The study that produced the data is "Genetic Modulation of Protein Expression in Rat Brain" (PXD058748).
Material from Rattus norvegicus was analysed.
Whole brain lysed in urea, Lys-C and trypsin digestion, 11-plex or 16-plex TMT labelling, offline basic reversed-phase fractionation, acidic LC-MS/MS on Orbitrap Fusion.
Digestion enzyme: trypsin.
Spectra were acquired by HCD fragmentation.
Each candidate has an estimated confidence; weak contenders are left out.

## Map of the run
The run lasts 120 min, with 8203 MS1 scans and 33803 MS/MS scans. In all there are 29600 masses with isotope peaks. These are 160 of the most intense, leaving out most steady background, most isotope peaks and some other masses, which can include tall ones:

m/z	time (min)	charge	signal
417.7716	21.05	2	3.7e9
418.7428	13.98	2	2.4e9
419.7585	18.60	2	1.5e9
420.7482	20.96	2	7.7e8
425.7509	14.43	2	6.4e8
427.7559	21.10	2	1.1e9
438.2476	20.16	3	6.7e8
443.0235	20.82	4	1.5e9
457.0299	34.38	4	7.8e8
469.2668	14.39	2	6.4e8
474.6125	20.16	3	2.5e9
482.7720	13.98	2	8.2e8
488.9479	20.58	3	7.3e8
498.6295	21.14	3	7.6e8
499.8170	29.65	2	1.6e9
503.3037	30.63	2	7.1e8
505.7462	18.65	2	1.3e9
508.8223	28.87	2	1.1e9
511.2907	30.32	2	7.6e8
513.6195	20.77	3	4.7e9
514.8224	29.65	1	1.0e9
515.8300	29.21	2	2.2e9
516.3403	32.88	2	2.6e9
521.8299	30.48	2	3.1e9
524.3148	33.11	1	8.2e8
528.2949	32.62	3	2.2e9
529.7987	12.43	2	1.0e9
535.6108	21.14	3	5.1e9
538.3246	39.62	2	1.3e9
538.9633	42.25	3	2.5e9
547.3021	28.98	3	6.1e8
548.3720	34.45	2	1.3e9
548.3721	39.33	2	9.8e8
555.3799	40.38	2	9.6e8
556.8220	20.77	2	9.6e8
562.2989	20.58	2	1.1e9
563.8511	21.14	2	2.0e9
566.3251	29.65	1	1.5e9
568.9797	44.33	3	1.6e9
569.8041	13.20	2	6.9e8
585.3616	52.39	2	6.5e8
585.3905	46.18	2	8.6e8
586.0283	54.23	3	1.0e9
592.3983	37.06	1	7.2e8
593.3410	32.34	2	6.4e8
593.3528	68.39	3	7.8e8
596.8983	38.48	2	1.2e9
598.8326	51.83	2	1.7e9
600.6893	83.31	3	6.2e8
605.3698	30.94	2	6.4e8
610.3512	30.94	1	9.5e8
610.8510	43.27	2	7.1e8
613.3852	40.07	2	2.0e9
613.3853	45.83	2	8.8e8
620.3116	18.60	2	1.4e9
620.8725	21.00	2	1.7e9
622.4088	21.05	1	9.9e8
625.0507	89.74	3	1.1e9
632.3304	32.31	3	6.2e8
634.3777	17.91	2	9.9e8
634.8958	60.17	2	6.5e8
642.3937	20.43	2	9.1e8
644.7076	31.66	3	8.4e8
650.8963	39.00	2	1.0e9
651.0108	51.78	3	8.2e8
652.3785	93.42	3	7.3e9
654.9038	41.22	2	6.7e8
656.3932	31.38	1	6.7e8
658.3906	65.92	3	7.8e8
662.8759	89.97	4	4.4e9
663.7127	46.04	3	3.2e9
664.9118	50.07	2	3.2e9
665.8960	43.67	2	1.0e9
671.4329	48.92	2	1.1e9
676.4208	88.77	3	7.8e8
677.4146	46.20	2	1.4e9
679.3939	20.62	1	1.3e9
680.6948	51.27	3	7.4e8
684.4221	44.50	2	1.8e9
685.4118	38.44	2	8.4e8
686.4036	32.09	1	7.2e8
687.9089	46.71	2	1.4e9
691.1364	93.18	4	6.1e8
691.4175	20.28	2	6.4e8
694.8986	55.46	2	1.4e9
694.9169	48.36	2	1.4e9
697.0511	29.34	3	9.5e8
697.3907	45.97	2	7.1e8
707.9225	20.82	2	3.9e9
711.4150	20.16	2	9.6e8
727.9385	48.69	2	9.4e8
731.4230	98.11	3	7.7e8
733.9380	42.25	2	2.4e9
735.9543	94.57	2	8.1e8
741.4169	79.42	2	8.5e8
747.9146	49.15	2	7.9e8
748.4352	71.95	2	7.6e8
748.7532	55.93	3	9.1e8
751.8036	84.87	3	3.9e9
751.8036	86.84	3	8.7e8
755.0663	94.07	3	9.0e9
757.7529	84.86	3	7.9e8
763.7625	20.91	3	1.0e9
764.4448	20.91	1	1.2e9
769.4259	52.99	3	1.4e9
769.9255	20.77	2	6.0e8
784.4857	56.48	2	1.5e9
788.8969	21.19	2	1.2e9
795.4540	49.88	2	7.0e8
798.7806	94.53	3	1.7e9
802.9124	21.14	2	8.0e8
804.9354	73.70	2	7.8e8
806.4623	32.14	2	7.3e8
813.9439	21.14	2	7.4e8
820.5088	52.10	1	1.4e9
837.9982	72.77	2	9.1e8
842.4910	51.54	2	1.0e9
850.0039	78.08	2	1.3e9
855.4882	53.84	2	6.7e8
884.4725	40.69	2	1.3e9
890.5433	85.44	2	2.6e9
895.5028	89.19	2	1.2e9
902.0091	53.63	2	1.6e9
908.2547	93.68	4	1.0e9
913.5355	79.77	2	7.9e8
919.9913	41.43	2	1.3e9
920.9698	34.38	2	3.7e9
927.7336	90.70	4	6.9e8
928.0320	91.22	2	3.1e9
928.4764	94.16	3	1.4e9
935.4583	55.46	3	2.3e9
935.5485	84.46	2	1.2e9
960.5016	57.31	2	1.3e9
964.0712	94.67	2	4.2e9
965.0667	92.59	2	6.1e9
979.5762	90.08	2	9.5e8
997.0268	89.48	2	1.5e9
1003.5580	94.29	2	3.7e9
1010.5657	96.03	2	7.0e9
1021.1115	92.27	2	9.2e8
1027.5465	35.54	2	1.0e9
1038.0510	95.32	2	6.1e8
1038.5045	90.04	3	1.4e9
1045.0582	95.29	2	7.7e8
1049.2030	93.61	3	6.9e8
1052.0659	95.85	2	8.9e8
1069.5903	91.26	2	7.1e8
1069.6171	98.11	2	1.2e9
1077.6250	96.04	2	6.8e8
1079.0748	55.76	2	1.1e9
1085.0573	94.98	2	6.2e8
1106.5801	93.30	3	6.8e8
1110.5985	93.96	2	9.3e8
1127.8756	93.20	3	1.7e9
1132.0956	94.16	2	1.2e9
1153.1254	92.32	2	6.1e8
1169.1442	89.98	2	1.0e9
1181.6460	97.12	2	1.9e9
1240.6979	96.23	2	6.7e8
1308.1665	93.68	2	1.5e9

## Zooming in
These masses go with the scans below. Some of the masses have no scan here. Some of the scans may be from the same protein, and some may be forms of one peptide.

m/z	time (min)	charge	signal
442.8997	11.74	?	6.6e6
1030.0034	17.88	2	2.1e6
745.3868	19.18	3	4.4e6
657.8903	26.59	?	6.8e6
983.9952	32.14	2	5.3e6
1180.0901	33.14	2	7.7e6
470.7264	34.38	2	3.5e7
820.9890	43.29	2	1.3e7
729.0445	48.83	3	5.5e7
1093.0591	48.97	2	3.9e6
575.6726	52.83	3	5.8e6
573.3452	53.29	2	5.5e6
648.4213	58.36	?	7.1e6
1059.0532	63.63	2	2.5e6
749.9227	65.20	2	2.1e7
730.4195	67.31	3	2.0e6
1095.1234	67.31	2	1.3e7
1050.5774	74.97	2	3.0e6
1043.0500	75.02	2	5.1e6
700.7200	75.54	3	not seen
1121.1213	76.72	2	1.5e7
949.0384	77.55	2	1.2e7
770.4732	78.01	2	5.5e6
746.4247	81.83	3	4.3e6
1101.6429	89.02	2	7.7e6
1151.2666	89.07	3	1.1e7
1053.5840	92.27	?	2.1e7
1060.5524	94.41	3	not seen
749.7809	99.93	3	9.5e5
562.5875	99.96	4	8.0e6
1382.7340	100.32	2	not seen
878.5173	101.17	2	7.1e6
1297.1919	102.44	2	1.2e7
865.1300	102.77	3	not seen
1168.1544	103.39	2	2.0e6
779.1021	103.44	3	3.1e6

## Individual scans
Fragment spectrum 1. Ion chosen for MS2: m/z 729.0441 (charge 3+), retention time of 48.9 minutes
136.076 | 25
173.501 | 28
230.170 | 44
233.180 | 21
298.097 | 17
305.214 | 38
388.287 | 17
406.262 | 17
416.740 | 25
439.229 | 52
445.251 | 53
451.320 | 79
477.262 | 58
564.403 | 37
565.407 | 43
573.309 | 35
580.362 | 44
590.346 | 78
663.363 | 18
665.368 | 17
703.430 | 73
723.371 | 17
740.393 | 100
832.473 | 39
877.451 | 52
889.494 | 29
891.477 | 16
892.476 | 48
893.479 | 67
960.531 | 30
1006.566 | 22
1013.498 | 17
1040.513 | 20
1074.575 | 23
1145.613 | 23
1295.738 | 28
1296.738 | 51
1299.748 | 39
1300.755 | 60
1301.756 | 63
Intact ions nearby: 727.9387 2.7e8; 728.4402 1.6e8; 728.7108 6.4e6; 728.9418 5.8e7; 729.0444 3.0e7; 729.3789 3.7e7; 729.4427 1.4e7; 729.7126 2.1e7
Sequences that fit:
1. [TMTpro]-GDLLEGANAYHC[Carbamidomethyl]EK[TMTpro] (99%)
Peak labels: 136.08 (Imm-Y), 298.10 (internal HC[Carbamidomethyl]), 305.21 (cleaved tag), 439.23 (y4++), 451.32 (y1+), 477.26 (b2+), 580.36 (y2+), 590.35 (b3+), 703.43 (b4+), 723.37 (b11++), 740.39 (y3+), 832.47 (b5+), 877.45 (y4+), 889.49 (b6+), 960.53 (b7+), 1040.51 (y5+), 1074.58 (b8+), 1145.61 (b9+)

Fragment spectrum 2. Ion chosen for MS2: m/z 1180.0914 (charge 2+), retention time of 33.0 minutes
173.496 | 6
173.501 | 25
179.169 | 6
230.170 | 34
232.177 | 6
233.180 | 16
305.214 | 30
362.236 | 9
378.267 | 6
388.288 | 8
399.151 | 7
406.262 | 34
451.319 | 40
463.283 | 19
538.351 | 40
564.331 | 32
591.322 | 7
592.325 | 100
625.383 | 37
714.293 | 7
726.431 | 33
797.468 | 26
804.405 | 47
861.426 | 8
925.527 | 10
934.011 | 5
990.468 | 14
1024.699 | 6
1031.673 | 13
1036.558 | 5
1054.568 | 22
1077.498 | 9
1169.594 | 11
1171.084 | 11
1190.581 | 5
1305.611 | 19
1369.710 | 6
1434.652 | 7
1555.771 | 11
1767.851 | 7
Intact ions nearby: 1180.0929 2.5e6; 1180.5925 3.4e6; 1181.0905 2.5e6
Sequences that fit:
1. [TMTpro]-TGEPDGESLDEQATSSK[TMTpro] (99%)
Peak labels: 305.21 (cleaved tag), 378.27 (a1+), 399.15 (internal GEPD), 406.26 (b1+), 451.32 (y1+), 463.28 (b2+), 538.35 (y2+), 564.33 (a3+), 592.33 (b3+), 625.38 (y3+), 726.43 (y4+), 797.47 (y5+), 804.41 (b5+), 861.43 (b6+), 925.53 (y6+), 990.47 (b7+), 1036.56 (y7-H2O+), 1054.57 (y7+), 1077.50 (b8+), 1169.59 (y8+), 1171.08 (p-H2O++), 1190.58 (b9+), 1305.61 (b10+), 1369.71 (y10+), 1434.65 (b11+), 1555.77 (y12+), 1767.85 (y14+)

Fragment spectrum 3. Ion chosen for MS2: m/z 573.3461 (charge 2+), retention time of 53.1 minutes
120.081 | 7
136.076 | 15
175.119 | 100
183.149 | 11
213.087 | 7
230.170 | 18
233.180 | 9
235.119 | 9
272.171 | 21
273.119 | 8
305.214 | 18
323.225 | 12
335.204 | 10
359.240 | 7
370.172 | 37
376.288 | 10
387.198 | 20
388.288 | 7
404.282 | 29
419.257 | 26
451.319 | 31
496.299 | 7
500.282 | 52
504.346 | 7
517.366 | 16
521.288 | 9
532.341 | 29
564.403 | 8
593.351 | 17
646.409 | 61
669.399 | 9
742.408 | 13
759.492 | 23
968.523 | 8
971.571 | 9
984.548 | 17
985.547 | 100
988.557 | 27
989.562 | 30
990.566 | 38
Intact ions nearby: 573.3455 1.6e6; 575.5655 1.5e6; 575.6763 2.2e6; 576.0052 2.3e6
Sequences that fit:
1. [TMTpro]-VLEIPDR (70%)
Peak labels: 175.12 (y1+), 213.09 (internal PD), 273.12 (y2-NH3+), 305.21 (cleaved tag), 370.17 (y3-NH3+), 376.29 (a1+), 387.20 (y3+), 404.28 (b1+), 500.28 (y4+), 517.37 (b2+), 646.41 (b3+), 742.41 (y6+), 759.49 (b4+), 971.57 (b6+)

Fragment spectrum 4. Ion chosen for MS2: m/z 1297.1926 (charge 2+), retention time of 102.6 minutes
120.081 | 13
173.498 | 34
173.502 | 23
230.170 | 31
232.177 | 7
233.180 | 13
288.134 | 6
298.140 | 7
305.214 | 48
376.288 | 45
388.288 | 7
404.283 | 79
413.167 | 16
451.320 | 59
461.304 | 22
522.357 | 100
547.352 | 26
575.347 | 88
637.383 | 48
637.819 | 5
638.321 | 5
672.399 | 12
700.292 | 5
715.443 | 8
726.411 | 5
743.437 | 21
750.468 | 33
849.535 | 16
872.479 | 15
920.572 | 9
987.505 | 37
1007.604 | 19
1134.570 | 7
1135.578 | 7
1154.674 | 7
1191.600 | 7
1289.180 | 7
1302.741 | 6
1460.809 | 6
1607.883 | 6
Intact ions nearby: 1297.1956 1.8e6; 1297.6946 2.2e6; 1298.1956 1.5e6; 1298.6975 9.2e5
Sequences that fit:
1. [TMTpro]-VGNPAEDFGTFFSAVIDAK[TMTpro] (99%)
Peak labels: 120.08 (Imm-F), 298.14 (internal PAE), 305.21 (cleaved tag), 376.29 (a1+), 404.28 (b1+), 413.17 (internal PAED), 451.32 (y1+), 461.30 (b2+), 522.36 (y2+), 547.35 (a3+), 575.35 (b3+), 637.38 (y3+), 672.40 (b4+), 715.44 (a5+), 726.41 (b5-NH3+), 743.44 (b5+), 750.47 (y4+), 849.54 (y5+), 872.48 (b6+), 920.57 (y6+), 987.51 (b7+), 1007.60 (y7+), 1134.57 (b8+), 1135.58 (b8+ 13C), 1154.67 (y8+), 1191.60 (b9+)

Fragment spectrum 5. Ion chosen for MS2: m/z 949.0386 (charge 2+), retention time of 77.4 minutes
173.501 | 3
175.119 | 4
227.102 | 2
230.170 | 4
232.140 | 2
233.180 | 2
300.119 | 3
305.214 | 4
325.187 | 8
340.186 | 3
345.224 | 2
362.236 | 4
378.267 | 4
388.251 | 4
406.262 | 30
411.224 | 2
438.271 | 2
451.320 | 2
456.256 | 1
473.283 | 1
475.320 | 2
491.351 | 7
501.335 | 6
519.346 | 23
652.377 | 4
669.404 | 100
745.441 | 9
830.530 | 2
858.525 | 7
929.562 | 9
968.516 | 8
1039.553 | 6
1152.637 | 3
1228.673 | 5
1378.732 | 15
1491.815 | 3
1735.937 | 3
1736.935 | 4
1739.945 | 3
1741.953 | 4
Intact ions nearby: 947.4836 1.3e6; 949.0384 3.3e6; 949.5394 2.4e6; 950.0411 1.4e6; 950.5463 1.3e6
Sequences that fit:
1. [TMTpro]-TLPEIAPSDPVQIGR (99%)
Peak labels: 175.12 (y1+), 227.10 (internal PE), 232.14 (y2+), 300.12 (internal PSD), 305.21 (cleaved tag), 325.19 (internal PVQ), 340.19 (internal LPE), 345.22 (y3+), 378.27 (a1+), 406.26 (b1+), 411.22 (internal PEIA), 438.27 (internal PVQI), 456.26 (y4-NH3+), 473.28 (y4+), 491.35 (a2+), 501.34 (b2-H2O+), 519.35 (b2+), 652.38 (y6-NH3+), 669.40 (y6+), 745.44 (b4+), 830.53 (a5+), 858.53 (b5+), 929.56 (b6+), 968.52 (y9+), 1039.55 (y10+), 1152.64 (y11+), 1228.67 (b9+), 1378.73 (y13+), 1491.82 (y14+)

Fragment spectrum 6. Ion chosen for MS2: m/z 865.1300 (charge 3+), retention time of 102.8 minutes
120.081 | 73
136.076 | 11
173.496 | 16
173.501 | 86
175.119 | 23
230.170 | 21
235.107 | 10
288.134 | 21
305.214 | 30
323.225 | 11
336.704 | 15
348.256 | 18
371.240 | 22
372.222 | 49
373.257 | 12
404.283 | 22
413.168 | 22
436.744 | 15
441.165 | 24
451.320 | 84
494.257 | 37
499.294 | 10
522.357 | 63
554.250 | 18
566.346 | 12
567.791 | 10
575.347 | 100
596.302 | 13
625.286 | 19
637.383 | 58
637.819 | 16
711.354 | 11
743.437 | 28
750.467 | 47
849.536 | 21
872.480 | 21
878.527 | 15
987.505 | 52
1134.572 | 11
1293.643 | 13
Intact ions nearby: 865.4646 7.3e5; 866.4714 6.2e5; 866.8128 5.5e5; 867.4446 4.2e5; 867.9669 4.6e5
The same neutral mass as scan 4, in a different charge state and at about the same time. Shared peaks include that scan's b6+, b7+, b8+, y1+, y2+, y3+, y4+ and y5+.
Sequences that fit:
1. [TMTpro]-VGNPAEDFGTFFSAVIDAK[TMTpro] (99%)
Peak labels: 120.08 (Imm-F), 235.11 (internal FS), 305.21 (cleaved tag), 404.28 (b1+), 413.17 (internal PAED), 451.32 (y1+), 522.36 (y2+), 575.35 (b3+), 637.38 (y3+), 743.44 (b5+), 750.47 (y4+), 849.54 (y5+), 872.48 (b6+), 987.51 (b7+), 1134.57 (b8+)

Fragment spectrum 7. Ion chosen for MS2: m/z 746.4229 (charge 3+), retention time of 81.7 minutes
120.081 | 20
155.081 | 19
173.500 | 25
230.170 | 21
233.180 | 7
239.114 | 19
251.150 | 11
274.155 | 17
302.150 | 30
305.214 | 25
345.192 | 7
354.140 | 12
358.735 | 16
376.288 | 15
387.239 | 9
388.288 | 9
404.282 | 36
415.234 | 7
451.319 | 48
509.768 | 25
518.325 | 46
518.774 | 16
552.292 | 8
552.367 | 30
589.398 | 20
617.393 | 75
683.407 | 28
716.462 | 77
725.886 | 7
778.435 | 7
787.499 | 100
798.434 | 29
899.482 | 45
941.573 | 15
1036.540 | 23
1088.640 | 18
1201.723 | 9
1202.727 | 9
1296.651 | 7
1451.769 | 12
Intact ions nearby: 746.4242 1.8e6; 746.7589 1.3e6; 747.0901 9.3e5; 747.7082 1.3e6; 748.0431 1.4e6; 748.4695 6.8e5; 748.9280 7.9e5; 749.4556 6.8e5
Sequences that fit:
1. [TMTpro]-VNVVAPGFIHTDMTK[TMTpro] (99%)
Peak labels: 120.08 (Imm-F), 155.08 (internal PG), 239.11 (internal HT), 251.15 (internal IH), 302.15 (internal PGF), 305.21 (cleaved tag), 354.14 (internal HTD), 376.29 (a1+), 404.28 (b1+), 415.23 (internal PGFI), 451.32 (y1+), 509.77 (y6-H2O++), 518.33 (b2+), 518.77 (y6++), 552.29 (internal PGFIH), 552.37 (y2+), 589.40 (a3+), 617.39 (b3+), 683.41 (y3+), 716.46 (b4+), 725.89 (y10++), 787.50 (b5+), 798.43 (y4+), 899.48 (y5+), 941.57 (b7+), 1036.54 (y6+), 1088.64 (b8+), 1201.72 (b9+), 1202.73 (b9+ 13C)

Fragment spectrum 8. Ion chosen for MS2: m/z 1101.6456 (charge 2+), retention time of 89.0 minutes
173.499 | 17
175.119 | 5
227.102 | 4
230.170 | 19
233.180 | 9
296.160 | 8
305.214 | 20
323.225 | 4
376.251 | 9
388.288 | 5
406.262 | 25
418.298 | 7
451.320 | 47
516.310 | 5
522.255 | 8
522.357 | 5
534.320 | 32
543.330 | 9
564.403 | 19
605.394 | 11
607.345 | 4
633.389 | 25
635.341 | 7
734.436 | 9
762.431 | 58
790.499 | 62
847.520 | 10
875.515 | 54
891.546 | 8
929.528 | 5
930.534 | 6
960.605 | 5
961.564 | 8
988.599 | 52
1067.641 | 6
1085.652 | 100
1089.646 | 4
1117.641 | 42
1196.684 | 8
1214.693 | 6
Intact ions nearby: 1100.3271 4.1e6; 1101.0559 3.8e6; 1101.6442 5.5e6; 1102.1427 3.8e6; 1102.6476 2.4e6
Sequences that fit:
1. [TMTpro]-TQVELLEPPTPELK[TMTpro] (99%)
Peak labels: 227.10 (internal EP), 296.16 (internal PPT), 305.21 (cleaved tag), 406.26 (b1+), 451.32 (y1+), 516.31 (b2-H2O+), 522.26 (internal PPTPE), 534.32 (b2+), 543.33 (y7++), 564.40 (y2+), 605.39 (a3+), 633.39 (b3+), 635.34 (internal PPTPEL), 734.44 (a4+), 762.43 (b4+), 790.50 (y4+), 847.52 (a5+), 875.52 (b5+), 891.55 (y5+), 960.61 (a6+), 988.60 (b6+), 1067.64 (y7-H2O+), 1085.65 (y7+), 1089.65 (a7+), 1117.64 (b7+), 1196.68 (b8-H2O+), 1214.69 (b8+)

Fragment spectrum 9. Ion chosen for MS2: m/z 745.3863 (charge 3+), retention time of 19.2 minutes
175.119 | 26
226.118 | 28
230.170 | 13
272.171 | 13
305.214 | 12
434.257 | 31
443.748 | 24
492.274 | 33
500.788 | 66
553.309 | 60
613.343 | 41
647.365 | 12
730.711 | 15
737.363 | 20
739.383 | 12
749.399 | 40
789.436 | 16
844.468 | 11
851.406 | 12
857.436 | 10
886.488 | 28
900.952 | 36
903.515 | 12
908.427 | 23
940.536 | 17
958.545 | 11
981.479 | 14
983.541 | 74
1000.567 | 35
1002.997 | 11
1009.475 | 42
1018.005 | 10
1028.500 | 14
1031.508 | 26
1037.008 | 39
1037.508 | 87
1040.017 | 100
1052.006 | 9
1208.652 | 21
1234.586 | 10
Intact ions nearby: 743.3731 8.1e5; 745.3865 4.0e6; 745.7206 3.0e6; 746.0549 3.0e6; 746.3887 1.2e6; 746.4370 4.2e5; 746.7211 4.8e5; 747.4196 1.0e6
Sequences that fit:
1. [TMTpro]-ESSEGGGTPQPPPRPPSPR (99%)
Peak labels: 175.12 (y1+), 226.12 (internal PQ), 272.17 (y2+), 305.21 (cleaved tag), 434.26 (b1+), 443.75 (y8-NH3++), 492.27 (y9-NH3++), 500.79 (y9++), 553.31 (y5+), 613.34 (y11++), 737.36 (b4+), 739.38 (p-H2O+++), 749.40 (y15++), 789.44 (y7-NH3+), 851.41 (b6+), 857.44 (y17++), 886.49 (y8-NH3+), 900.95 (y18++), 903.52 (y8+), 908.43 (b7+), 981.48 (a8+), 983.54 (y9-NH3+), 1000.57 (y9+), 1009.48 (b8+), 1208.65 (y11-NH3+), 1234.59 (b10+)

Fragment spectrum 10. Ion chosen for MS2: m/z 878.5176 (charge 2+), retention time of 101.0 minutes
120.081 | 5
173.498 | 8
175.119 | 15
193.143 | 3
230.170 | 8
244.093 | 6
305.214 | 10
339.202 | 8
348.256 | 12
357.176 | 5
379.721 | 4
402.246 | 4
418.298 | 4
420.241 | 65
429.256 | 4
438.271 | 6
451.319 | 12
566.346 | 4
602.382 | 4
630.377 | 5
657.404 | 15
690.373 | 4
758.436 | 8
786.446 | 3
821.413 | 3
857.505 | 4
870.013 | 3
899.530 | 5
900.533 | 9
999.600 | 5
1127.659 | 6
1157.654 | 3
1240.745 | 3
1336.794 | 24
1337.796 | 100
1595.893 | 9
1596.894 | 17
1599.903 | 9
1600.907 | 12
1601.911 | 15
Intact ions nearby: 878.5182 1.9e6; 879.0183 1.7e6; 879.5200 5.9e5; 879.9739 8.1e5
Sequences that fit:
1. [TMTpro]-DPLQVLEGVVGAVR (99%)
Peak labels: 175.12 (y1+), 305.21 (cleaved tag), 339.20 (internal PLQ), 402.25 (y4+), 420.24 (b1+), 438.27 (internal PLQV), 602.38 (a3+), 630.38 (b3+), 657.40 (y7+), 758.44 (b4+), 786.45 (y8+), 857.51 (b5+), 899.53 (y9+), 1336.79 (y13+)

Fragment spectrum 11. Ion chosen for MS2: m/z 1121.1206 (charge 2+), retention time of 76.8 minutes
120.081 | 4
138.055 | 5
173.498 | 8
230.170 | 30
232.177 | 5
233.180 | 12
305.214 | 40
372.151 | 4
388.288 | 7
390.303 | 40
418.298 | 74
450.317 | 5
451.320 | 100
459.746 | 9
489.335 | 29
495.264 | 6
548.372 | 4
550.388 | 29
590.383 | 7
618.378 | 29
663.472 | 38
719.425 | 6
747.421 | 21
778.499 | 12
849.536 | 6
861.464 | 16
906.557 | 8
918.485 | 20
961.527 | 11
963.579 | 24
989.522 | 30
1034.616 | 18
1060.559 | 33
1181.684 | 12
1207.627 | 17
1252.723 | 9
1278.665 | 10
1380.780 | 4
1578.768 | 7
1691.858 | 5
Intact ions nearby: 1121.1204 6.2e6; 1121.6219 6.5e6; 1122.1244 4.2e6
Sequences that fit:
1. [TMTpro]-IAEENGAAFAGGADLVK[TMTpro] (99%)
Peak labels: 120.08 (Imm-F), 305.21 (cleaved tag), 372.15 (internal ENGA), 390.30 (a1+), 418.30 (b1+), 451.32 (y1+), 489.34 (b2+), 550.39 (y2+), 590.38 (a3+), 618.38 (b3+), 663.47 (y3+), 719.43 (a4+), 747.42 (b4+), 778.50 (y4+), 849.54 (y5+), 861.46 (b5+), 906.56 (y6+), 918.49 (b6+), 961.53 (a7+), 963.58 (y7+), 989.52 (b7+), 1034.62 (y8+), 1060.56 (b8+), 1181.68 (y9+), 1207.63 (b9+), 1252.72 (y10+), 1278.67 (b10+), 1380.78 (y12+), 1578.77 (b14+), 1691.86 (b15+)

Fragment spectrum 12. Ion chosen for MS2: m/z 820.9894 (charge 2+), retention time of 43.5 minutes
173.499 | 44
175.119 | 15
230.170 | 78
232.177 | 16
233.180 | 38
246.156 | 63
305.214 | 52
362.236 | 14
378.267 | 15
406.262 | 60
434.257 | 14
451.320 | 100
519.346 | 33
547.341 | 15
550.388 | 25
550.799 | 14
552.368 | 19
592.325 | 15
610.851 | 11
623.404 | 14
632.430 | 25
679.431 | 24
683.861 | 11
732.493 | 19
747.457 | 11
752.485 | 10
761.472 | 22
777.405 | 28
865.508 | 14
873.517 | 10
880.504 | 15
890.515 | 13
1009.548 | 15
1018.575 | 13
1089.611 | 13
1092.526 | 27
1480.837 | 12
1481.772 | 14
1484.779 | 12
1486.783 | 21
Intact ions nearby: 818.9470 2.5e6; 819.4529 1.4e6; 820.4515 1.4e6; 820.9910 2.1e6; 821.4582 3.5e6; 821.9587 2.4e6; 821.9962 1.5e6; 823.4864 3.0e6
Sequences that fit:
1. [TMTpro]-TIIEEQATK[TMTpro] (99%)
Peak labels: 305.21 (cleaved tag), 378.27 (a1+), 406.26 (b1+), 451.32 (y1+), 519.35 (b2+), 552.37 (y2+), 623.40 (y3+), 632.43 (b3+), 761.47 (b4+), 880.50 (y5+), 890.52 (b5+), 1009.55 (y6+), 1018.58 (b6+), 1089.61 (b7+)

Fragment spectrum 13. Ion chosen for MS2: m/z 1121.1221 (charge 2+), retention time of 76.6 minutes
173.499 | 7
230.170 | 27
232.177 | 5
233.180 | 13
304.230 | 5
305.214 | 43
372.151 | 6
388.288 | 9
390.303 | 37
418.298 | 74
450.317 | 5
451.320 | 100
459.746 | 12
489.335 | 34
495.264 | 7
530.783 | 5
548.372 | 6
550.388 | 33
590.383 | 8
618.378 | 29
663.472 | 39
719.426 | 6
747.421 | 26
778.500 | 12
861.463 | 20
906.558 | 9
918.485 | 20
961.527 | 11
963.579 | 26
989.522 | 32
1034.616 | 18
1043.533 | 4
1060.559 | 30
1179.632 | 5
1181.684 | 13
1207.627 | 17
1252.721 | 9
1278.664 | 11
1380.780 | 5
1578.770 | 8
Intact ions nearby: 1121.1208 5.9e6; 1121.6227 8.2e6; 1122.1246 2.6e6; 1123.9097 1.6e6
Same precursor as scan 11 and at about the same time. The peaks in common include that scan's y3+, y4+, y6+, y7+, y8+, y9+, y10+ and y12+.
Sequences that fit:
1. [TMTpro]-IAEENGAAFAGGADLVK[TMTpro] (99%)
Peak labels: 305.21 (cleaved tag), 372.15 (internal ENGA), 390.30 (a1+), 418.30 (b1+), 451.32 (y1+), 489.34 (b2+), 550.39 (y2+), 590.38 (a3+), 618.38 (b3+), 663.47 (y3+), 719.43 (a4+), 747.42 (b4+), 778.50 (y4+), 861.46 (b5+), 906.56 (y6+), 918.49 (b6+), 961.53 (a7+), 963.58 (y7+), 989.52 (b7+), 1034.62 (y8+), 1043.53 (b8-NH3+), 1060.56 (b8+), 1179.63 (a9+), 1181.68 (y9+), 1207.63 (b9+), 1252.72 (y10+), 1278.66 (b10+), 1380.78 (y12+), 1578.77 (b14+)

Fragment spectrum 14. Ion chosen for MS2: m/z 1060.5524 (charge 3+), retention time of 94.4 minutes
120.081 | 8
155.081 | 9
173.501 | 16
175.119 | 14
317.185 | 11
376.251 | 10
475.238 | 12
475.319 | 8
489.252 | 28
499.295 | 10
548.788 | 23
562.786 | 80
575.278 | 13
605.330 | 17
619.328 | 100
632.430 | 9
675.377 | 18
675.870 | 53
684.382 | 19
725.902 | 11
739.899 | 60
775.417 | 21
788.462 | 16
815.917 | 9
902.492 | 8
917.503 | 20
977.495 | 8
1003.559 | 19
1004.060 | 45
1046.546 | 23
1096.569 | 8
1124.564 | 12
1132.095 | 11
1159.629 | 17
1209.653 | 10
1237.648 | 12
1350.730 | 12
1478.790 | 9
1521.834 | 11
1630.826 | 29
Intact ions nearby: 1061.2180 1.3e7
Sequences that fit:
1. [TMTpro]-RGDESQFLLQAPGSTELEELTAQVTR (99%)
Peak labels: 120.08 (Imm-F), 155.08 (internal PG), 175.12 (y1+), 317.19 (b3++), 489.25 (b6++), 562.79 (b7++), 619.33 (b8++), 675.38 (y6+), 675.87 (b9++), 739.90 (b10++), 775.42 (b11++), 788.46 (y7+), 815.92 (y15++), 917.50 (y8+), 977.50 (b6+), 1046.55 (y9+), 1096.57 (a7+), 1124.56 (b7+), 1159.63 (y10+), 1209.65 (a8+), 1237.65 (b8+), 1350.73 (b9+), 1478.79 (b10+), 1630.83 (y15+)

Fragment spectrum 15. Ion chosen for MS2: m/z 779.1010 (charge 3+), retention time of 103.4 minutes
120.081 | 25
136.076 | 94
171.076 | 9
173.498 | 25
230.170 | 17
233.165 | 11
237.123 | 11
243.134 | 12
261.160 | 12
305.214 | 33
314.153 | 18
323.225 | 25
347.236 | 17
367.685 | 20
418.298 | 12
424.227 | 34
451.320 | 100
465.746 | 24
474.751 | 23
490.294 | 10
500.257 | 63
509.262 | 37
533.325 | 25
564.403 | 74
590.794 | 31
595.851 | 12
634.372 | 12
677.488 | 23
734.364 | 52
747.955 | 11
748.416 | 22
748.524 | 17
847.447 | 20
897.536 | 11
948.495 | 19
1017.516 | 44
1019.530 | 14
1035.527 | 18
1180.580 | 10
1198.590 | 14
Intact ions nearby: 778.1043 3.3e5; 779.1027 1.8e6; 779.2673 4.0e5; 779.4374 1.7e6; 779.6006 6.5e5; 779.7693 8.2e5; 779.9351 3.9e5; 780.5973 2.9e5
Sequences that fit:
1. [TMTpro]-GQEDLTSYFLEALLK[TMTpro] (90%)
Peak labels: 120.08 (Imm-F), 136.08 (Imm-Y), 233.17 (internal FL-CO), 243.13 (internal LE), 261.16 (internal FL), 305.21 (cleaved tag), 451.32 (y1+), 490.29 (b2+), 564.40 (y2+), 677.49 (y3+), 734.36 (b4+), 748.52 (y4+), 847.45 (b5+), 948.50 (b6+), 1017.52 (b7-H2O+), 1035.53 (b7+), 1180.58 (b8-H2O+), 1198.59 (b8+)

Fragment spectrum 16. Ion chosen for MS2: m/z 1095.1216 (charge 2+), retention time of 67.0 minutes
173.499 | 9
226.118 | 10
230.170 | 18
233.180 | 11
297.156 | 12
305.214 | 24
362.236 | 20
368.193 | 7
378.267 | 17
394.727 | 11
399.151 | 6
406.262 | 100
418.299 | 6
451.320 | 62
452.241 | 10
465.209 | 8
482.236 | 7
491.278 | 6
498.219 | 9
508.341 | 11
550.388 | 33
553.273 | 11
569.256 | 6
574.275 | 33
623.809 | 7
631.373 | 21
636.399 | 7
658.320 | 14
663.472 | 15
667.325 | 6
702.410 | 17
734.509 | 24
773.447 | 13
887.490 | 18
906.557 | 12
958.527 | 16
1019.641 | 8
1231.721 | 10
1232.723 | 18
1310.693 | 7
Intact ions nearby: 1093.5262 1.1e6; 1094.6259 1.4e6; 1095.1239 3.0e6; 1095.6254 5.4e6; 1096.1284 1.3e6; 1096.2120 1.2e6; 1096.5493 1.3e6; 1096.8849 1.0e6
Sequences that fit:
1. [TMTpro]-TPQAANAPDLGDAIVK[TMTpro] (99%)
Peak labels: 226.12 (internal PQ), 297.16 (internal PQA), 305.21 (cleaved tag), 368.19 (internal PQAA), 378.27 (a1+), 406.26 (b1+), 451.32 (y1+), 482.24 (internal PQAAN), 498.22 (internal PDLGD), 550.39 (y2+), 553.27 (internal PQAANA), 569.26 (internal PDLGDA), 631.37 (b3+), 663.47 (y3+), 702.41 (b4+), 734.51 (y4+), 773.45 (b5+), 887.49 (b6+), 906.56 (y6+), 958.53 (b7+), 1019.64 (y7+), 1231.72 (y9+)

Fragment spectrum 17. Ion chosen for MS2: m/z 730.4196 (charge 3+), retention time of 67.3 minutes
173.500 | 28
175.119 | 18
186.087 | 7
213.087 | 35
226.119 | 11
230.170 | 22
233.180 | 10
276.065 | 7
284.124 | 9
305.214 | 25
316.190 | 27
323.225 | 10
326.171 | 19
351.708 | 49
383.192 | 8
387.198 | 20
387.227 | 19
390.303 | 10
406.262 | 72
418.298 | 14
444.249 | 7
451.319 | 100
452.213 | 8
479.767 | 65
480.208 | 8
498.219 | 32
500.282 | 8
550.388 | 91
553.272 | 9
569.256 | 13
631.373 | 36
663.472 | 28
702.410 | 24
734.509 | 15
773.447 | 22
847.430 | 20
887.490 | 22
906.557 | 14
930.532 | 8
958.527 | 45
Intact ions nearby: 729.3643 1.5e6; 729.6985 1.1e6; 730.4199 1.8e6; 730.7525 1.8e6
Same neutral mass as scan 16, in a different charge state and at about the same time. Recurring here: scan 16's b5+, b6+, b7+, y1+, y2+, y3+, y4+ and y6+.
Sequences that fit:
1. [TMTpro]-TPQAANAPDLGDAIVK[TMTpro] (99%)
Peak labels: 186.09 (internal AN), 213.09 (internal PD), 226.12 (internal PQ), 284.12 (internal APD), 305.21 (cleaved tag), 326.17 (internal PDL), 383.19 (internal PDLG), 406.26 (b1+), 451.32 (y1+), 498.22 (internal PDLGD), 550.39 (y2+), 553.27 (internal PQAANA), 569.26 (internal PDLGDA), 631.37 (b3+), 663.47 (y3+), 702.41 (b4+), 734.51 (y4+), 773.45 (b5+), 887.49 (b6+), 906.56 (y6+), 930.53 (a7+), 958.53 (b7+)

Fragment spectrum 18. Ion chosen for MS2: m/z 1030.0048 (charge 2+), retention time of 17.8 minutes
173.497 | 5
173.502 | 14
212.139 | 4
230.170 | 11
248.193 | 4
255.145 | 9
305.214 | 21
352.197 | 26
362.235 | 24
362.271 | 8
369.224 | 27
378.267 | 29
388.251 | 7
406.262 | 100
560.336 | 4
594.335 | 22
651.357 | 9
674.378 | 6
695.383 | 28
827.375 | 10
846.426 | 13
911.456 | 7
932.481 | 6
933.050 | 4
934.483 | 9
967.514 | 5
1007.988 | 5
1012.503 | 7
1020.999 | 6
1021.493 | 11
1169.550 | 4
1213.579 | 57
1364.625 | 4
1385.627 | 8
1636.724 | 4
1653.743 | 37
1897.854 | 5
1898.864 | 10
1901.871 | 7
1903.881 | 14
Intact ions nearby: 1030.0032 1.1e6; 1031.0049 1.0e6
Sequences that fit:
1. [TMTpro]-TPGNGDGGSTSETPQPPR (99%)
Peak labels: 255.15 (y2-NH3+), 305.21 (cleaved tag), 352.20 (y3-NH3+), 369.22 (y3+), 378.27 (a1+), 406.26 (b1+), 560.34 (b3+), 594.34 (y5+), 674.38 (b4+), 695.38 (y6+), 827.38 (y17++), 846.43 (b6+), 911.46 (y8+), 1012.50 (y9+), 1021.00 (p-H2O++), 1021.49 (p-NH3++), 1213.58 (y12+), 1364.63 (b12+), 1385.63 (y14+), 1636.72 (y17-NH3+), 1653.74 (y17+)

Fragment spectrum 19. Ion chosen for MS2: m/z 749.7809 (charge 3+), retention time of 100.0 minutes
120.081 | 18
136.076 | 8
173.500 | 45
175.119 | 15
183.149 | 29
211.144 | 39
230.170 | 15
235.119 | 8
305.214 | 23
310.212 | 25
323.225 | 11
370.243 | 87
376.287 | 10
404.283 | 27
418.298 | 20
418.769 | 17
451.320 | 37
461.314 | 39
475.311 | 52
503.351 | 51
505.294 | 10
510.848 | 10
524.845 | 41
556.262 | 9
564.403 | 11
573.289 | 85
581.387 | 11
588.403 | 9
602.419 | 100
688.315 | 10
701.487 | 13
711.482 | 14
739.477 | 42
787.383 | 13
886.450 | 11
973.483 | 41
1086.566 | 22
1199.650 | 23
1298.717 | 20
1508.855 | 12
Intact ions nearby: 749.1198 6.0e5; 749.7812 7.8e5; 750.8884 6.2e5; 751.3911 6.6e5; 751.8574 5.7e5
Sequences that fit:
1. [TMTpro]-VVVHPLVLLSVVDHFNR (99%)
Peak labels: 120.08 (Imm-F), 175.12 (y1+), 183.15 (internal PL-CO), 211.14 (internal PL), 235.12 (internal HP), 305.21 (cleaved tag), 310.21 (internal PLV), 370.24 (b4++), 376.29 (a1+), 404.28 (b1+), 418.77 (b5++), 475.31 (b6++), 503.35 (b2+), 524.85 (b7++), 556.26 (y4-NH3+), 573.29 (y4+), 581.39 (b8++), 602.42 (b3+), 688.32 (y5+), 711.48 (a4+), 739.48 (b4+), 787.38 (y6+), 886.45 (y7+), 973.48 (y8+), 1086.57 (y9+), 1199.65 (y10+), 1298.72 (y11+), 1508.86 (y13+)

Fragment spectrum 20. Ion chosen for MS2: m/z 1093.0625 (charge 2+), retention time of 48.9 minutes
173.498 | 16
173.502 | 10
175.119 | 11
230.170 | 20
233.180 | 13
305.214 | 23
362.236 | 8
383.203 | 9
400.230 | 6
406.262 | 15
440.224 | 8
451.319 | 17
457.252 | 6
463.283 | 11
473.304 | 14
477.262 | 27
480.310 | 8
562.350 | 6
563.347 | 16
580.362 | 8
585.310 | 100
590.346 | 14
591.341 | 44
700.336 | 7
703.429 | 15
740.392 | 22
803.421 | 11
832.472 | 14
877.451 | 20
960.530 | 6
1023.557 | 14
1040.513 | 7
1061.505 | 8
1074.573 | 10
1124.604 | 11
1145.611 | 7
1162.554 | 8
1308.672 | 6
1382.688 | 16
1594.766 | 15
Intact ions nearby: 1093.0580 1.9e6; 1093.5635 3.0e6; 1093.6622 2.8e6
Same neutral mass as scan 1, at another charge and at about the same time. Shared peaks include that scan's b7+, b8+, b9+, y1+, y2+, y3+, y4+ and y5+.
Sequences that fit:
1. [TMTpro]-GDLLEGANAYHC[Carbamidomethyl]EK[TMTpro] (99%)
Peak labels: 305.21 (cleaved tag), 362.24 (b1+), 451.32 (y1+), 477.26 (b2+), 562.35 (a3+), 580.36 (y2+), 590.35 (b3+), 703.43 (b4+), 740.39 (y3+), 832.47 (b5+), 877.45 (y4+), 960.53 (b7+), 1040.51 (y5+), 1074.57 (b8+), 1145.61 (b9+), 1308.67 (b10+)

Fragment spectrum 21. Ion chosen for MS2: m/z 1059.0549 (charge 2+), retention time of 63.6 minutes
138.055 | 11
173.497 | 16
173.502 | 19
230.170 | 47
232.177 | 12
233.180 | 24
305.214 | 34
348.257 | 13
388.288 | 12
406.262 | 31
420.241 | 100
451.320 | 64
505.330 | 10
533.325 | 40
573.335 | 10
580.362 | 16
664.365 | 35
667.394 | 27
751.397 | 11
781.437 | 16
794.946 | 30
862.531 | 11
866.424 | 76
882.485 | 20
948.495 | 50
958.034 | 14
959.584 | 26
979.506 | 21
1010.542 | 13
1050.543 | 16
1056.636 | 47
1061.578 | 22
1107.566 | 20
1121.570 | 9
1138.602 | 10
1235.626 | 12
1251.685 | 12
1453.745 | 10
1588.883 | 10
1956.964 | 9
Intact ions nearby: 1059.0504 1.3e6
Sequences that fit:
1. [TMTpro]-DIMSDLQQTNSEK[TMTpro] (99%)
Peak labels: 305.21 (cleaved tag), 420.24 (b1+), 451.32 (y1+), 505.33 (a2+), 533.33 (b2+), 580.36 (y2+), 664.37 (b3+), 667.39 (y3+), 751.40 (b4+), 781.44 (y4+), 866.42 (b5+), 882.49 (y5+), 979.51 (b6+), 1010.54 (y6+), 1050.54 (p-NH3++), 1107.57 (b7+), 1121.57 (y7-NH3+), 1138.60 (y7+), 1235.63 (b8+), 1251.69 (y8+), 1453.75 (y10+)

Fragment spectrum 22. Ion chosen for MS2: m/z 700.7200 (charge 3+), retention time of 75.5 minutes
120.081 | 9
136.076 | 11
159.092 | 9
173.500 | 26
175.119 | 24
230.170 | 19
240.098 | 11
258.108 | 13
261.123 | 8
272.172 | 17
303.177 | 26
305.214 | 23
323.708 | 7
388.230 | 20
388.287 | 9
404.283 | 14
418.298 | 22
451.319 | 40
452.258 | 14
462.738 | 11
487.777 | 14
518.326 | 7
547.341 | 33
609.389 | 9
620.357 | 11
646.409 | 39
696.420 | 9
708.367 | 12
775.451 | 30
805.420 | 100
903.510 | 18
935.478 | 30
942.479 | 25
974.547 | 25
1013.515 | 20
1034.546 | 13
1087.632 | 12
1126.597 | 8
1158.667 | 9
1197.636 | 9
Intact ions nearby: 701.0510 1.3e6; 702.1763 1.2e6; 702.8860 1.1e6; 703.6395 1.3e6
Sequences that fit:
1. [TMTpro]-VSEWEVIQESGTK[TMTpro] (99%)
Peak labels: 159.09 (Imm-W), 305.21 (cleaved tag), 404.28 (b1+), 451.32 (y1+), 609.39 (y3+), 620.36 (b3+), 696.42 (y4+), 805.42 (y11++), 935.48 (b5+), 1034.55 (b6+)

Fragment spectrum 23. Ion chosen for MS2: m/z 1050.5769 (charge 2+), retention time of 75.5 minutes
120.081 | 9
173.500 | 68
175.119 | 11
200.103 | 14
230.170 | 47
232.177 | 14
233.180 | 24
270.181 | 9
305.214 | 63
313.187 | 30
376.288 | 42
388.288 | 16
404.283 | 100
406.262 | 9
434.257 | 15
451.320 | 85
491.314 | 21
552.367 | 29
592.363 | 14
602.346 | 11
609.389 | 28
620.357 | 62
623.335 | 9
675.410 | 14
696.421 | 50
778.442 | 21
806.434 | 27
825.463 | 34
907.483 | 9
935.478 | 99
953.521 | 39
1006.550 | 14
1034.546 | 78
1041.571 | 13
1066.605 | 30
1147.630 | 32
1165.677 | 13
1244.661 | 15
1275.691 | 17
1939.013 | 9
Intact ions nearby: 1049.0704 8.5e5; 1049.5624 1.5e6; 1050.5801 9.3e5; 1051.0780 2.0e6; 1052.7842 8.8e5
Same neutral mass as scan 22, at another charge and at about the same time. Recurring here: that scan's b1+, b3+, b5+, b6+, y1+, y3+ and y4+.
Sequences that fit:
1. [TMTpro]-VSEWEVIQESGTK[TMTpro] (99%)
Peak labels: 305.21 (cleaved tag), 376.29 (a1+), 404.28 (b1+), 451.32 (y1+), 491.31 (b2+), 552.37 (y2+), 592.36 (a3+), 602.35 (b3-H2O+), 609.39 (y3+), 620.36 (b3+), 696.42 (y4+), 778.44 (a4+), 806.43 (b4+), 825.46 (y5+), 907.48 (a5+), 935.48 (b5+), 953.52 (y6+), 1006.55 (a6+), 1034.55 (b6+), 1041.57 (p-H2O++), 1066.61 (y7+), 1147.63 (b7+), 1165.68 (y8+), 1275.69 (b8+)

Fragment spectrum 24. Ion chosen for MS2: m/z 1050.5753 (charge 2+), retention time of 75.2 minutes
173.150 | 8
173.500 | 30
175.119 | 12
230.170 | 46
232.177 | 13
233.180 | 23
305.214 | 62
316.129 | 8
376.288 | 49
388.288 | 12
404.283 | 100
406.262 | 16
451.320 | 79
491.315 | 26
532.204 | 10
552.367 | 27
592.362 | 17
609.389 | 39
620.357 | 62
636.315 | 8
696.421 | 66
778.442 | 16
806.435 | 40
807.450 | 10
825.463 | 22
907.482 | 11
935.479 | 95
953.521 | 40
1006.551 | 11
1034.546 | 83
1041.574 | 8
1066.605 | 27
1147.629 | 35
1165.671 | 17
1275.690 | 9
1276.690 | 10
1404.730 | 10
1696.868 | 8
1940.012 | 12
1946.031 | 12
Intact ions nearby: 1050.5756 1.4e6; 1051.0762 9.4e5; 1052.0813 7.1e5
Same neutral mass as scan 22, at another charge and at about the same time. Recurring here: that scan's b1+, b3+, b5+, b6+, y1+, y3+ and y4+.
Sequences that fit:
1. [TMTpro]-VSEWEVIQESGTK[TMTpro] (99%)
Peak labels: 305.21 (cleaved tag), 316.13 (internal EW), 376.29 (a1+), 404.28 (b1+), 451.32 (y1+), 491.32 (b2+), 532.20 (internal SEWE), 552.37 (y2+), 592.36 (a3+), 609.39 (y3+), 620.36 (b3+), 696.42 (y4+), 778.44 (a4+), 806.44 (b4+), 807.45 (y5-H2O+), 825.46 (y5+), 907.48 (a5+), 935.48 (b5+), 953.52 (y6+), 1006.55 (a6+), 1034.55 (b6+), 1041.57 (p-H2O++), 1066.61 (y7+), 1147.63 (b7+), 1165.67 (y8+), 1275.69 (b8+), 1276.69 (b8+ 13C), 1404.73 (b9+), 1696.87 (y12+)

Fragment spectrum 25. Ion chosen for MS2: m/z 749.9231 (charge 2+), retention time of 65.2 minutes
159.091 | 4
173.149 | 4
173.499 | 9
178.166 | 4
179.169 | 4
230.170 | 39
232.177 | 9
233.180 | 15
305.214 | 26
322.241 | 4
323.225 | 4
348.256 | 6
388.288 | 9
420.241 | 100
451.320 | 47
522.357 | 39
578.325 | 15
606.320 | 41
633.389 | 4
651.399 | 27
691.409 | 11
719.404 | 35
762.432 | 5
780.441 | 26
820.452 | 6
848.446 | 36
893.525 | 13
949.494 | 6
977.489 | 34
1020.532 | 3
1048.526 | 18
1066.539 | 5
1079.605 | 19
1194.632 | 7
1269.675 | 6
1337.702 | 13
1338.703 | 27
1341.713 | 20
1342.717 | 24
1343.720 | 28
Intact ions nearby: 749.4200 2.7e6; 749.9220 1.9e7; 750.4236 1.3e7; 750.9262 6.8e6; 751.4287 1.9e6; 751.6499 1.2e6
Sequences that fit:
1. [TMTpro]-DWLEEAK[TMTpro] (99%)
Peak labels: 159.09 (Imm-W), 305.21 (cleaved tag), 420.24 (b1+), 451.32 (y1+), 522.36 (y2+), 578.33 (a2+), 606.32 (b2+), 633.39 (y3-H2O+), 651.40 (y3+), 691.41 (a3+), 719.40 (b3+), 762.43 (y4-H2O+), 780.44 (y4+), 820.45 (a4+), 848.45 (b4+), 893.53 (y5+), 949.49 (a5+), 977.49 (b5+), 1020.53 (a6+), 1048.53 (b6+), 1079.61 (y6+)

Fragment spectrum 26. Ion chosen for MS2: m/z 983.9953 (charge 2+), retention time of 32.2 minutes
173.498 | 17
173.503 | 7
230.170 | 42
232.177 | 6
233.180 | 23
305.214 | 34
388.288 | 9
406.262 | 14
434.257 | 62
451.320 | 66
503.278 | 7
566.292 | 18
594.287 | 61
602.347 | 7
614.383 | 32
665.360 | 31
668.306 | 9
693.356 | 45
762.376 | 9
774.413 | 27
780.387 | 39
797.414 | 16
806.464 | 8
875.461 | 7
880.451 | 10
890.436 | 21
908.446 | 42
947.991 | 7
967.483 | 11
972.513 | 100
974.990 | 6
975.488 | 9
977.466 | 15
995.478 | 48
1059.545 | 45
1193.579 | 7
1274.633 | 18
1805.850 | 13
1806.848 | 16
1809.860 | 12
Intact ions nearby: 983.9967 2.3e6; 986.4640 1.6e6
Sequences that fit:
1. [TMTpro]-EC[Carbamidomethyl]VSQSPTC[Carbamidomethyl]YK[TMTpro] (99%)
Peak labels: 305.21 (cleaved tag), 406.26 (a1+), 434.26 (b1+), 451.32 (y1+), 566.29 (a2+), 594.29 (b2+), 614.38 (y2+), 665.36 (a3+), 693.36 (b3+), 762.38 (b4-H2O+), 774.41 (y3+), 780.39 (b4+), 875.46 (y4+), 880.45 (a5+), 890.44 (b5-H2O+), 908.45 (b5+), 967.48 (a6+), 972.51 (y5+), 974.99 (p-H2O++), 975.49 (p-NH3++), 977.47 (b6-H2O+), 995.48 (b6+), 1059.55 (y6+), 1193.58 (b8+), 1274.63 (y8+)

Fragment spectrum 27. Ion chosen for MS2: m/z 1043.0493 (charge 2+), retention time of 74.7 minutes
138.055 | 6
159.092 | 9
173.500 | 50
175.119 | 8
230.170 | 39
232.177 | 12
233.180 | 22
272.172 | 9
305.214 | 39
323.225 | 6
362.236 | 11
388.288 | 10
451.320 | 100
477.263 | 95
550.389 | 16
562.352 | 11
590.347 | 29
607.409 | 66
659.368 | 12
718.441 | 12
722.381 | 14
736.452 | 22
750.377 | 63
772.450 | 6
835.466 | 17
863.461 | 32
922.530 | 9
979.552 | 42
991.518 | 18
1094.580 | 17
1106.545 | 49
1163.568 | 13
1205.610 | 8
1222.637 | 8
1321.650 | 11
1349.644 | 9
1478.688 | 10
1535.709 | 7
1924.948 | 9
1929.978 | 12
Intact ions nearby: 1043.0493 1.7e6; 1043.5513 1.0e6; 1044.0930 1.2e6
Sequences that fit:
1. [TMTpro]-GDIC[Carbamidomethyl]IQDGWEGVK[TMTpro] (99%)
Peak labels: 159.09 (Imm-W), 305.21 (cleaved tag), 362.24 (b1+), 451.32 (y1+), 477.26 (b2+), 550.39 (y2+), 562.35 (a3+), 590.35 (b3+), 607.41 (y3+), 718.44 (y4-H2O+), 722.38 (a4+), 736.45 (y4+), 750.38 (b4+), 835.47 (a5+), 863.46 (b5+), 922.53 (y5+), 979.55 (y6+), 991.52 (b6+), 1094.58 (y7+), 1106.55 (b7+), 1163.57 (b8+), 1205.61 (y8-NH3+), 1222.64 (y8+), 1321.65 (a9+), 1349.64 (b9+), 1478.69 (b10+), 1535.71 (b11+)

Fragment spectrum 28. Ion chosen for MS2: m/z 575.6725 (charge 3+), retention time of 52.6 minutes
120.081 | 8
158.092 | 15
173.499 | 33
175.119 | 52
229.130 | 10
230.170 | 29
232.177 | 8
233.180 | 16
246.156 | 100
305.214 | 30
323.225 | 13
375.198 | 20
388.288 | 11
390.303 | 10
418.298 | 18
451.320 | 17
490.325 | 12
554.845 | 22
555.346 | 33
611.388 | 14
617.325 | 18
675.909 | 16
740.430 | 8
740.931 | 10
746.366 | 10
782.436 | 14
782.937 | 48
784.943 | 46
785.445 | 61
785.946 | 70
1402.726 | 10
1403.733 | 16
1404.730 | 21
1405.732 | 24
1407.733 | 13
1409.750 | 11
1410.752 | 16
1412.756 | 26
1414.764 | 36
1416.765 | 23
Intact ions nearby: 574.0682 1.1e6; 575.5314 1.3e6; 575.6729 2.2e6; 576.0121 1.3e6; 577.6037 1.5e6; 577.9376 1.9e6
Sequences that fit:
1. [TMTpro]-LK[TMTpro]EELEEAR (99%)
Peak labels: 158.09 (y1-NH3+), 175.12 (y1+), 229.13 (y2-NH3+), 246.16 (y2+), 305.21 (cleaved tag), 375.20 (y3+), 390.30 (a1+), 418.30 (b1+), 490.33 (b3++), 554.85 (b4++), 611.39 (b5++), 617.33 (y5+), 675.91 (b6++), 740.43 (b7++), 740.93 (b7++ 13C), 746.37 (y6+)

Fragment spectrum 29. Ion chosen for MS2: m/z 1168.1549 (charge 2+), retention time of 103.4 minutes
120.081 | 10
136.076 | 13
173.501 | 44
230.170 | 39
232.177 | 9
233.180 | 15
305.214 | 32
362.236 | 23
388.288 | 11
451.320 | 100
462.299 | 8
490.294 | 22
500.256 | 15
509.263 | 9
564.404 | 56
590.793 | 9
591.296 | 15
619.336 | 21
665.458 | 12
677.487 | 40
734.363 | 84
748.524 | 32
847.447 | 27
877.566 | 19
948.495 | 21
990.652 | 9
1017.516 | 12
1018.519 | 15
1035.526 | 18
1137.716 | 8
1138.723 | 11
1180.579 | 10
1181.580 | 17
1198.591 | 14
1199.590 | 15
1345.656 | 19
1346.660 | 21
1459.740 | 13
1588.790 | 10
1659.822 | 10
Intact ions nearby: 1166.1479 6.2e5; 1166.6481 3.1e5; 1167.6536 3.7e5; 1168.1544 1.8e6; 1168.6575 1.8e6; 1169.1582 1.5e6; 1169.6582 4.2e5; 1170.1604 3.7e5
Same neutral mass as scan 15, at another charge and at about the same time. The peaks in common include that scan's b5+, b6+, b7+, b8+, y1+, y2+, y3+ and y4+.
Sequences that fit:
1. [TMTpro]-GQEDLTSYFLEALLK[TMTpro] (99%)
Peak labels: 120.08 (Imm-F), 136.08 (Imm-Y), 305.21 (cleaved tag), 362.24 (b1+), 451.32 (y1+), 462.30 (a2+), 490.29 (b2+), 564.40 (y2+), 619.34 (b3+), 677.49 (y3+), 734.36 (b4+), 748.52 (y4+), 847.45 (b5+), 877.57 (y5+), 948.50 (b6+), 990.65 (y6+), 1017.52 (b7-H2O+), 1018.52 (b7-H2O+ 13C), 1035.53 (b7+), 1137.72 (y7+), 1138.72 (y7+ 13C), 1180.58 (b8-H2O+), 1198.59 (b8+), 1199.59 (b8+ 13C), 1345.66 (b9+), 1346.66 (b9+ 13C)

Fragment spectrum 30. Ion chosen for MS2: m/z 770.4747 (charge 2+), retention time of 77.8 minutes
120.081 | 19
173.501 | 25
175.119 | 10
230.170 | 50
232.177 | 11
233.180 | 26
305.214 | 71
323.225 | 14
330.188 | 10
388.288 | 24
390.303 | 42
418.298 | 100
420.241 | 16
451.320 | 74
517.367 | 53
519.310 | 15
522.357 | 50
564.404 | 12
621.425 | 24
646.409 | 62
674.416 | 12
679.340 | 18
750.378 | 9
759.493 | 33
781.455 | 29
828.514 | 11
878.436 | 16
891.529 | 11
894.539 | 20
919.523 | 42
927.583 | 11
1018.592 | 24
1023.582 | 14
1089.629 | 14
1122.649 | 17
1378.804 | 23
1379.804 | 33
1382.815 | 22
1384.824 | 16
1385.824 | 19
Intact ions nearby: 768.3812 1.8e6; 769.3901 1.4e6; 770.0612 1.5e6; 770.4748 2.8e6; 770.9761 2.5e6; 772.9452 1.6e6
Sequences that fit:
1. [TMTpro]-LVELC[Carbamidomethyl]VAK[TMTpro] (99%)
Peak labels: 305.21 (cleaved tag), 390.30 (a1+), 418.30 (b1+), 451.32 (y1+), 517.37 (b2+), 522.36 (y2+), 621.43 (y3+), 646.41 (b3+), 759.49 (b4+), 781.46 (y4+), 891.53 (a5+), 894.54 (y5+), 919.52 (b5+), 1018.59 (b6+), 1023.58 (y6+), 1089.63 (b7+), 1122.65 (y7+)

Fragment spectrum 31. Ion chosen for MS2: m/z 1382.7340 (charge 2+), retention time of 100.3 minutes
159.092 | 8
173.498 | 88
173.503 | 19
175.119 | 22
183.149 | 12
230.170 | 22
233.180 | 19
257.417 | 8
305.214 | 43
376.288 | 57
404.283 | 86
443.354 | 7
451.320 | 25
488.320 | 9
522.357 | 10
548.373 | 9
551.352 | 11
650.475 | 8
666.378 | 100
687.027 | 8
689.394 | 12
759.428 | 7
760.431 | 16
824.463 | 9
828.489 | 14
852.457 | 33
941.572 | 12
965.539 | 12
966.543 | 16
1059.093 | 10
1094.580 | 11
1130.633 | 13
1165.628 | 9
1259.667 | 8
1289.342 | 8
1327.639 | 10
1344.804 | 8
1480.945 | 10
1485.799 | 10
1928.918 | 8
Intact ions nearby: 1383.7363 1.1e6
Sequences that fit:
1. [TMTpro]-VFDWIEANLNEQQIASNTLVR (99%)
Peak labels: 159.09 (Imm-W), 175.12 (y1+), 305.21 (cleaved tag), 376.29 (a1+), 404.28 (b1+), 488.32 (y4+), 551.35 (b2+), 666.38 (b3+), 689.39 (y6+), 760.43 (y7+), 824.46 (a4+), 852.46 (b4+), 965.54 (b5+), 1094.58 (b6+), 1165.63 (b7+), 1485.80 (y13+)

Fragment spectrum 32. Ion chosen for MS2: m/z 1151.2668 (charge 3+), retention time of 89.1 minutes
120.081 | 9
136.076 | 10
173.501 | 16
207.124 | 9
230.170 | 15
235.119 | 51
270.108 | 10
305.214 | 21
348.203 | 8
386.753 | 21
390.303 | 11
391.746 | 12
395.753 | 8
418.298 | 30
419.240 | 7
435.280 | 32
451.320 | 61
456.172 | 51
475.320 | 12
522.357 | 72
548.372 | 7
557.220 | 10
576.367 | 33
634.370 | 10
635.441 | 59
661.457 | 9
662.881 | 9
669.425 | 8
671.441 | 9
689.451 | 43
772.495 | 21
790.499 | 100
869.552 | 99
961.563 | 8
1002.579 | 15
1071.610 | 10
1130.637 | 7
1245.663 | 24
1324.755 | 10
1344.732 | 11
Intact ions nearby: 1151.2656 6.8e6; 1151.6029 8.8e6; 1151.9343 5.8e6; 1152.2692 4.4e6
Sequences that fit:
1. [TMTpro]-LGTITPDGADVYSFQEEGPVSDPHLAK[TMTpro] (99%)
Peak labels: 120.08 (Imm-F), 136.08 (Imm-Y), 207.12 (internal PH-CO), 235.12 (internal PH), 270.11 (internal PDG), 305.21 (cleaved tag), 348.20 (internal PHL), 386.75 (y4++), 390.30 (a1+), 418.30 (b1+), 419.24 (internal PHLA), 435.28 (y5++), 451.32 (y1+), 456.17 (internal PDGAD), 475.32 (b2+), 522.36 (y2+), 548.37 (a3+), 576.37 (b3+), 634.37 (y9++), 635.44 (y3+), 661.46 (a4+), 662.88 (y10++), 671.44 (b4-H2O+), 689.45 (b4+), 772.50 (y4+), 790.50 (b5+), 869.55 (y5+), 1002.58 (b7+), 1071.61 (y7+), 1130.64 (b9+), 1245.66 (b10+), 1324.76 (y10+), 1344.73 (b11+)

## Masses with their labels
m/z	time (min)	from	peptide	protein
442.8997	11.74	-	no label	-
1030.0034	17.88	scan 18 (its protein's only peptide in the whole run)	[TMTpro]-TPGNGDGGSTSETPQPPR	Morf4l1 (rests on one peptide)
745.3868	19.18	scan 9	[TMTpro]-ESSEGGGTPQPPPRPPSPR	Shank1
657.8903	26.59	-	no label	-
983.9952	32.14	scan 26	[TMTpro]-EC[Carbamidomethyl]VSQSPTC[Carbamidomethyl]YK[TMTpro]	Nbas
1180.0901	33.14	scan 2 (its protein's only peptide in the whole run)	[TMTpro]-TGEPDGESLDEQATSSK[TMTpro]	Cdc42ep4 (rests on one peptide)
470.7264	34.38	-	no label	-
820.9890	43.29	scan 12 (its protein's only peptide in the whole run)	[TMTpro]-TIIEEQATK[TMTpro]	Nrbf2 (rests on one peptide)
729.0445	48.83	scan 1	[TMTpro]-GDLLEGANAYHC[Carbamidomethyl]EK[TMTpro]	Usp9x
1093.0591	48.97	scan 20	[TMTpro]-GDLLEGANAYHC[Carbamidomethyl]EK[TMTpro]	Usp9x
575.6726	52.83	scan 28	[TMTpro]-LK[TMTpro]EELEEAR	RCG36786, isoform CRA_b (A6JS92)
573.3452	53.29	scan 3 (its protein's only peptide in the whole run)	[TMTpro]-VLEIPDR (uncertain)	Slc4a1, if the peptide is right (rests on one peptide)
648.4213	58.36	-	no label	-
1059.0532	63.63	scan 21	[TMTpro]-DIMSDLQQTNSEK[TMTpro]	Utrn
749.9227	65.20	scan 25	[TMTpro]-DWLEEAK[TMTpro]	Rab39a
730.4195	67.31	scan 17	[TMTpro]-TPQAANAPDLGDAIVK[TMTpro]	Bltp3b
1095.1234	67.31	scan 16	[TMTpro]-TPQAANAPDLGDAIVK[TMTpro]	Bltp3b
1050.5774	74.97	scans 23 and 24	[TMTpro]-VSEWEVIQESGTK[TMTpro]	Usp13
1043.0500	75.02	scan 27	[TMTpro]-GDIC[Carbamidomethyl]IQDGWEGVK[TMTpro]	Rab39a
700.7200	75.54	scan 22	[TMTpro]-VSEWEVIQESGTK[TMTpro]	Usp13
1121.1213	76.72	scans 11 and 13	[TMTpro]-IAEENGAAFAGGADLVK[TMTpro]	Mrpl1
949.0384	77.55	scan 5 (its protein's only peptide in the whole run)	[TMTpro]-TLPEIAPSDPVQIGR	Atg2b (rests on one peptide)
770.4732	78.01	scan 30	[TMTpro]-LVELC[Carbamidomethyl]VAK[TMTpro]	Usp9x
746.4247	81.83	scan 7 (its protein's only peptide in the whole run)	[TMTpro]-VNVVAPGFIHTDMTK[TMTpro]	Cbr4 (rests on one peptide)
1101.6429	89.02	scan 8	[TMTpro]-TQVELLEPPTPELK[TMTpro]	Gys1
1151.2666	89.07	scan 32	[TMTpro]-LGTITPDGADVYSFQEEGPVSDPHLAK[TMTpro]	Usp13
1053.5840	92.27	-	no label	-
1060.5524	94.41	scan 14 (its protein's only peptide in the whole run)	[TMTpro]-RGDESQFLLQAPGSTELEELTAQVTR	Cfap298 (rests on one peptide)
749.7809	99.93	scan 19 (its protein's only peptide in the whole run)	[TMTpro]-VVVHPLVLLSVVDHFNR	Psmd7 (rests on one peptide)
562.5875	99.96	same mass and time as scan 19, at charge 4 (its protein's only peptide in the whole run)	[TMTpro]-VVVHPLVLLSVVDHFNR	Psmd7 (rests on one peptide)
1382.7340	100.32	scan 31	[TMTpro]-VFDWIEANLNEQQIASNTLVR	RCG36786, isoform CRA_b (A6JS92)
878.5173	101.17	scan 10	[TMTpro]-DPLQVLEGVVGAVR	Nbas
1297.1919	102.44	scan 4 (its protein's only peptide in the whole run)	[TMTpro]-VGNPAEDFGTFFSAVIDAK[TMTpro]	Aldh4a1 (rests on one peptide)
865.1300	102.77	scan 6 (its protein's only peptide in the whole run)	[TMTpro]-VGNPAEDFGTFFSAVIDAK[TMTpro]	Aldh4a1 (rests on one peptide)
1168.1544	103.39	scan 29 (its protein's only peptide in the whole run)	[TMTpro]-GQEDLTSYFLEALLK[TMTpro]	Ralgapa1 (rests on one peptide)
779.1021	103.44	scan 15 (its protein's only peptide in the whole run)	[TMTpro]-GQEDLTSYFLEALLK[TMTpro]	Ralgapa1 (rests on one peptide)

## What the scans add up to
- Scans 1, 20 and 30: 2 peptides of ubiquitinyl hydrolase 1 (Usp9x, A0A0G2K2C7). These scans cover residues 155-162 and 1765-1778 of its 2559 residues.
- Scans 10 and 26: 2 peptides of NBAS subunit of NRZ tethering complex (Nbas, F1M0U5). These scans cover residues 1281-1291 and 2082-2095 of its 2393 residues.
- Scans 22, 23, 24 and 32: 2 peptides of Ubiquitin carboxyl-terminal hydrolase (Usp13, A0ABK0M4U5). These scans cover residues 258-284 and 312-324 of its 906 residues.
- Scans 25 and 27: 2 peptides of small monomeric GTPase (Rab39a, D3ZZP2). These scans cover residues 106-112 and 182-194 of its 217 residues.
- Scans 28 and 31: 2 peptides of RCG36786, isoform CRA_b (rCG_36786, A6JS92). These scans cover residues 254-262 and 830-850 of its 970 residues.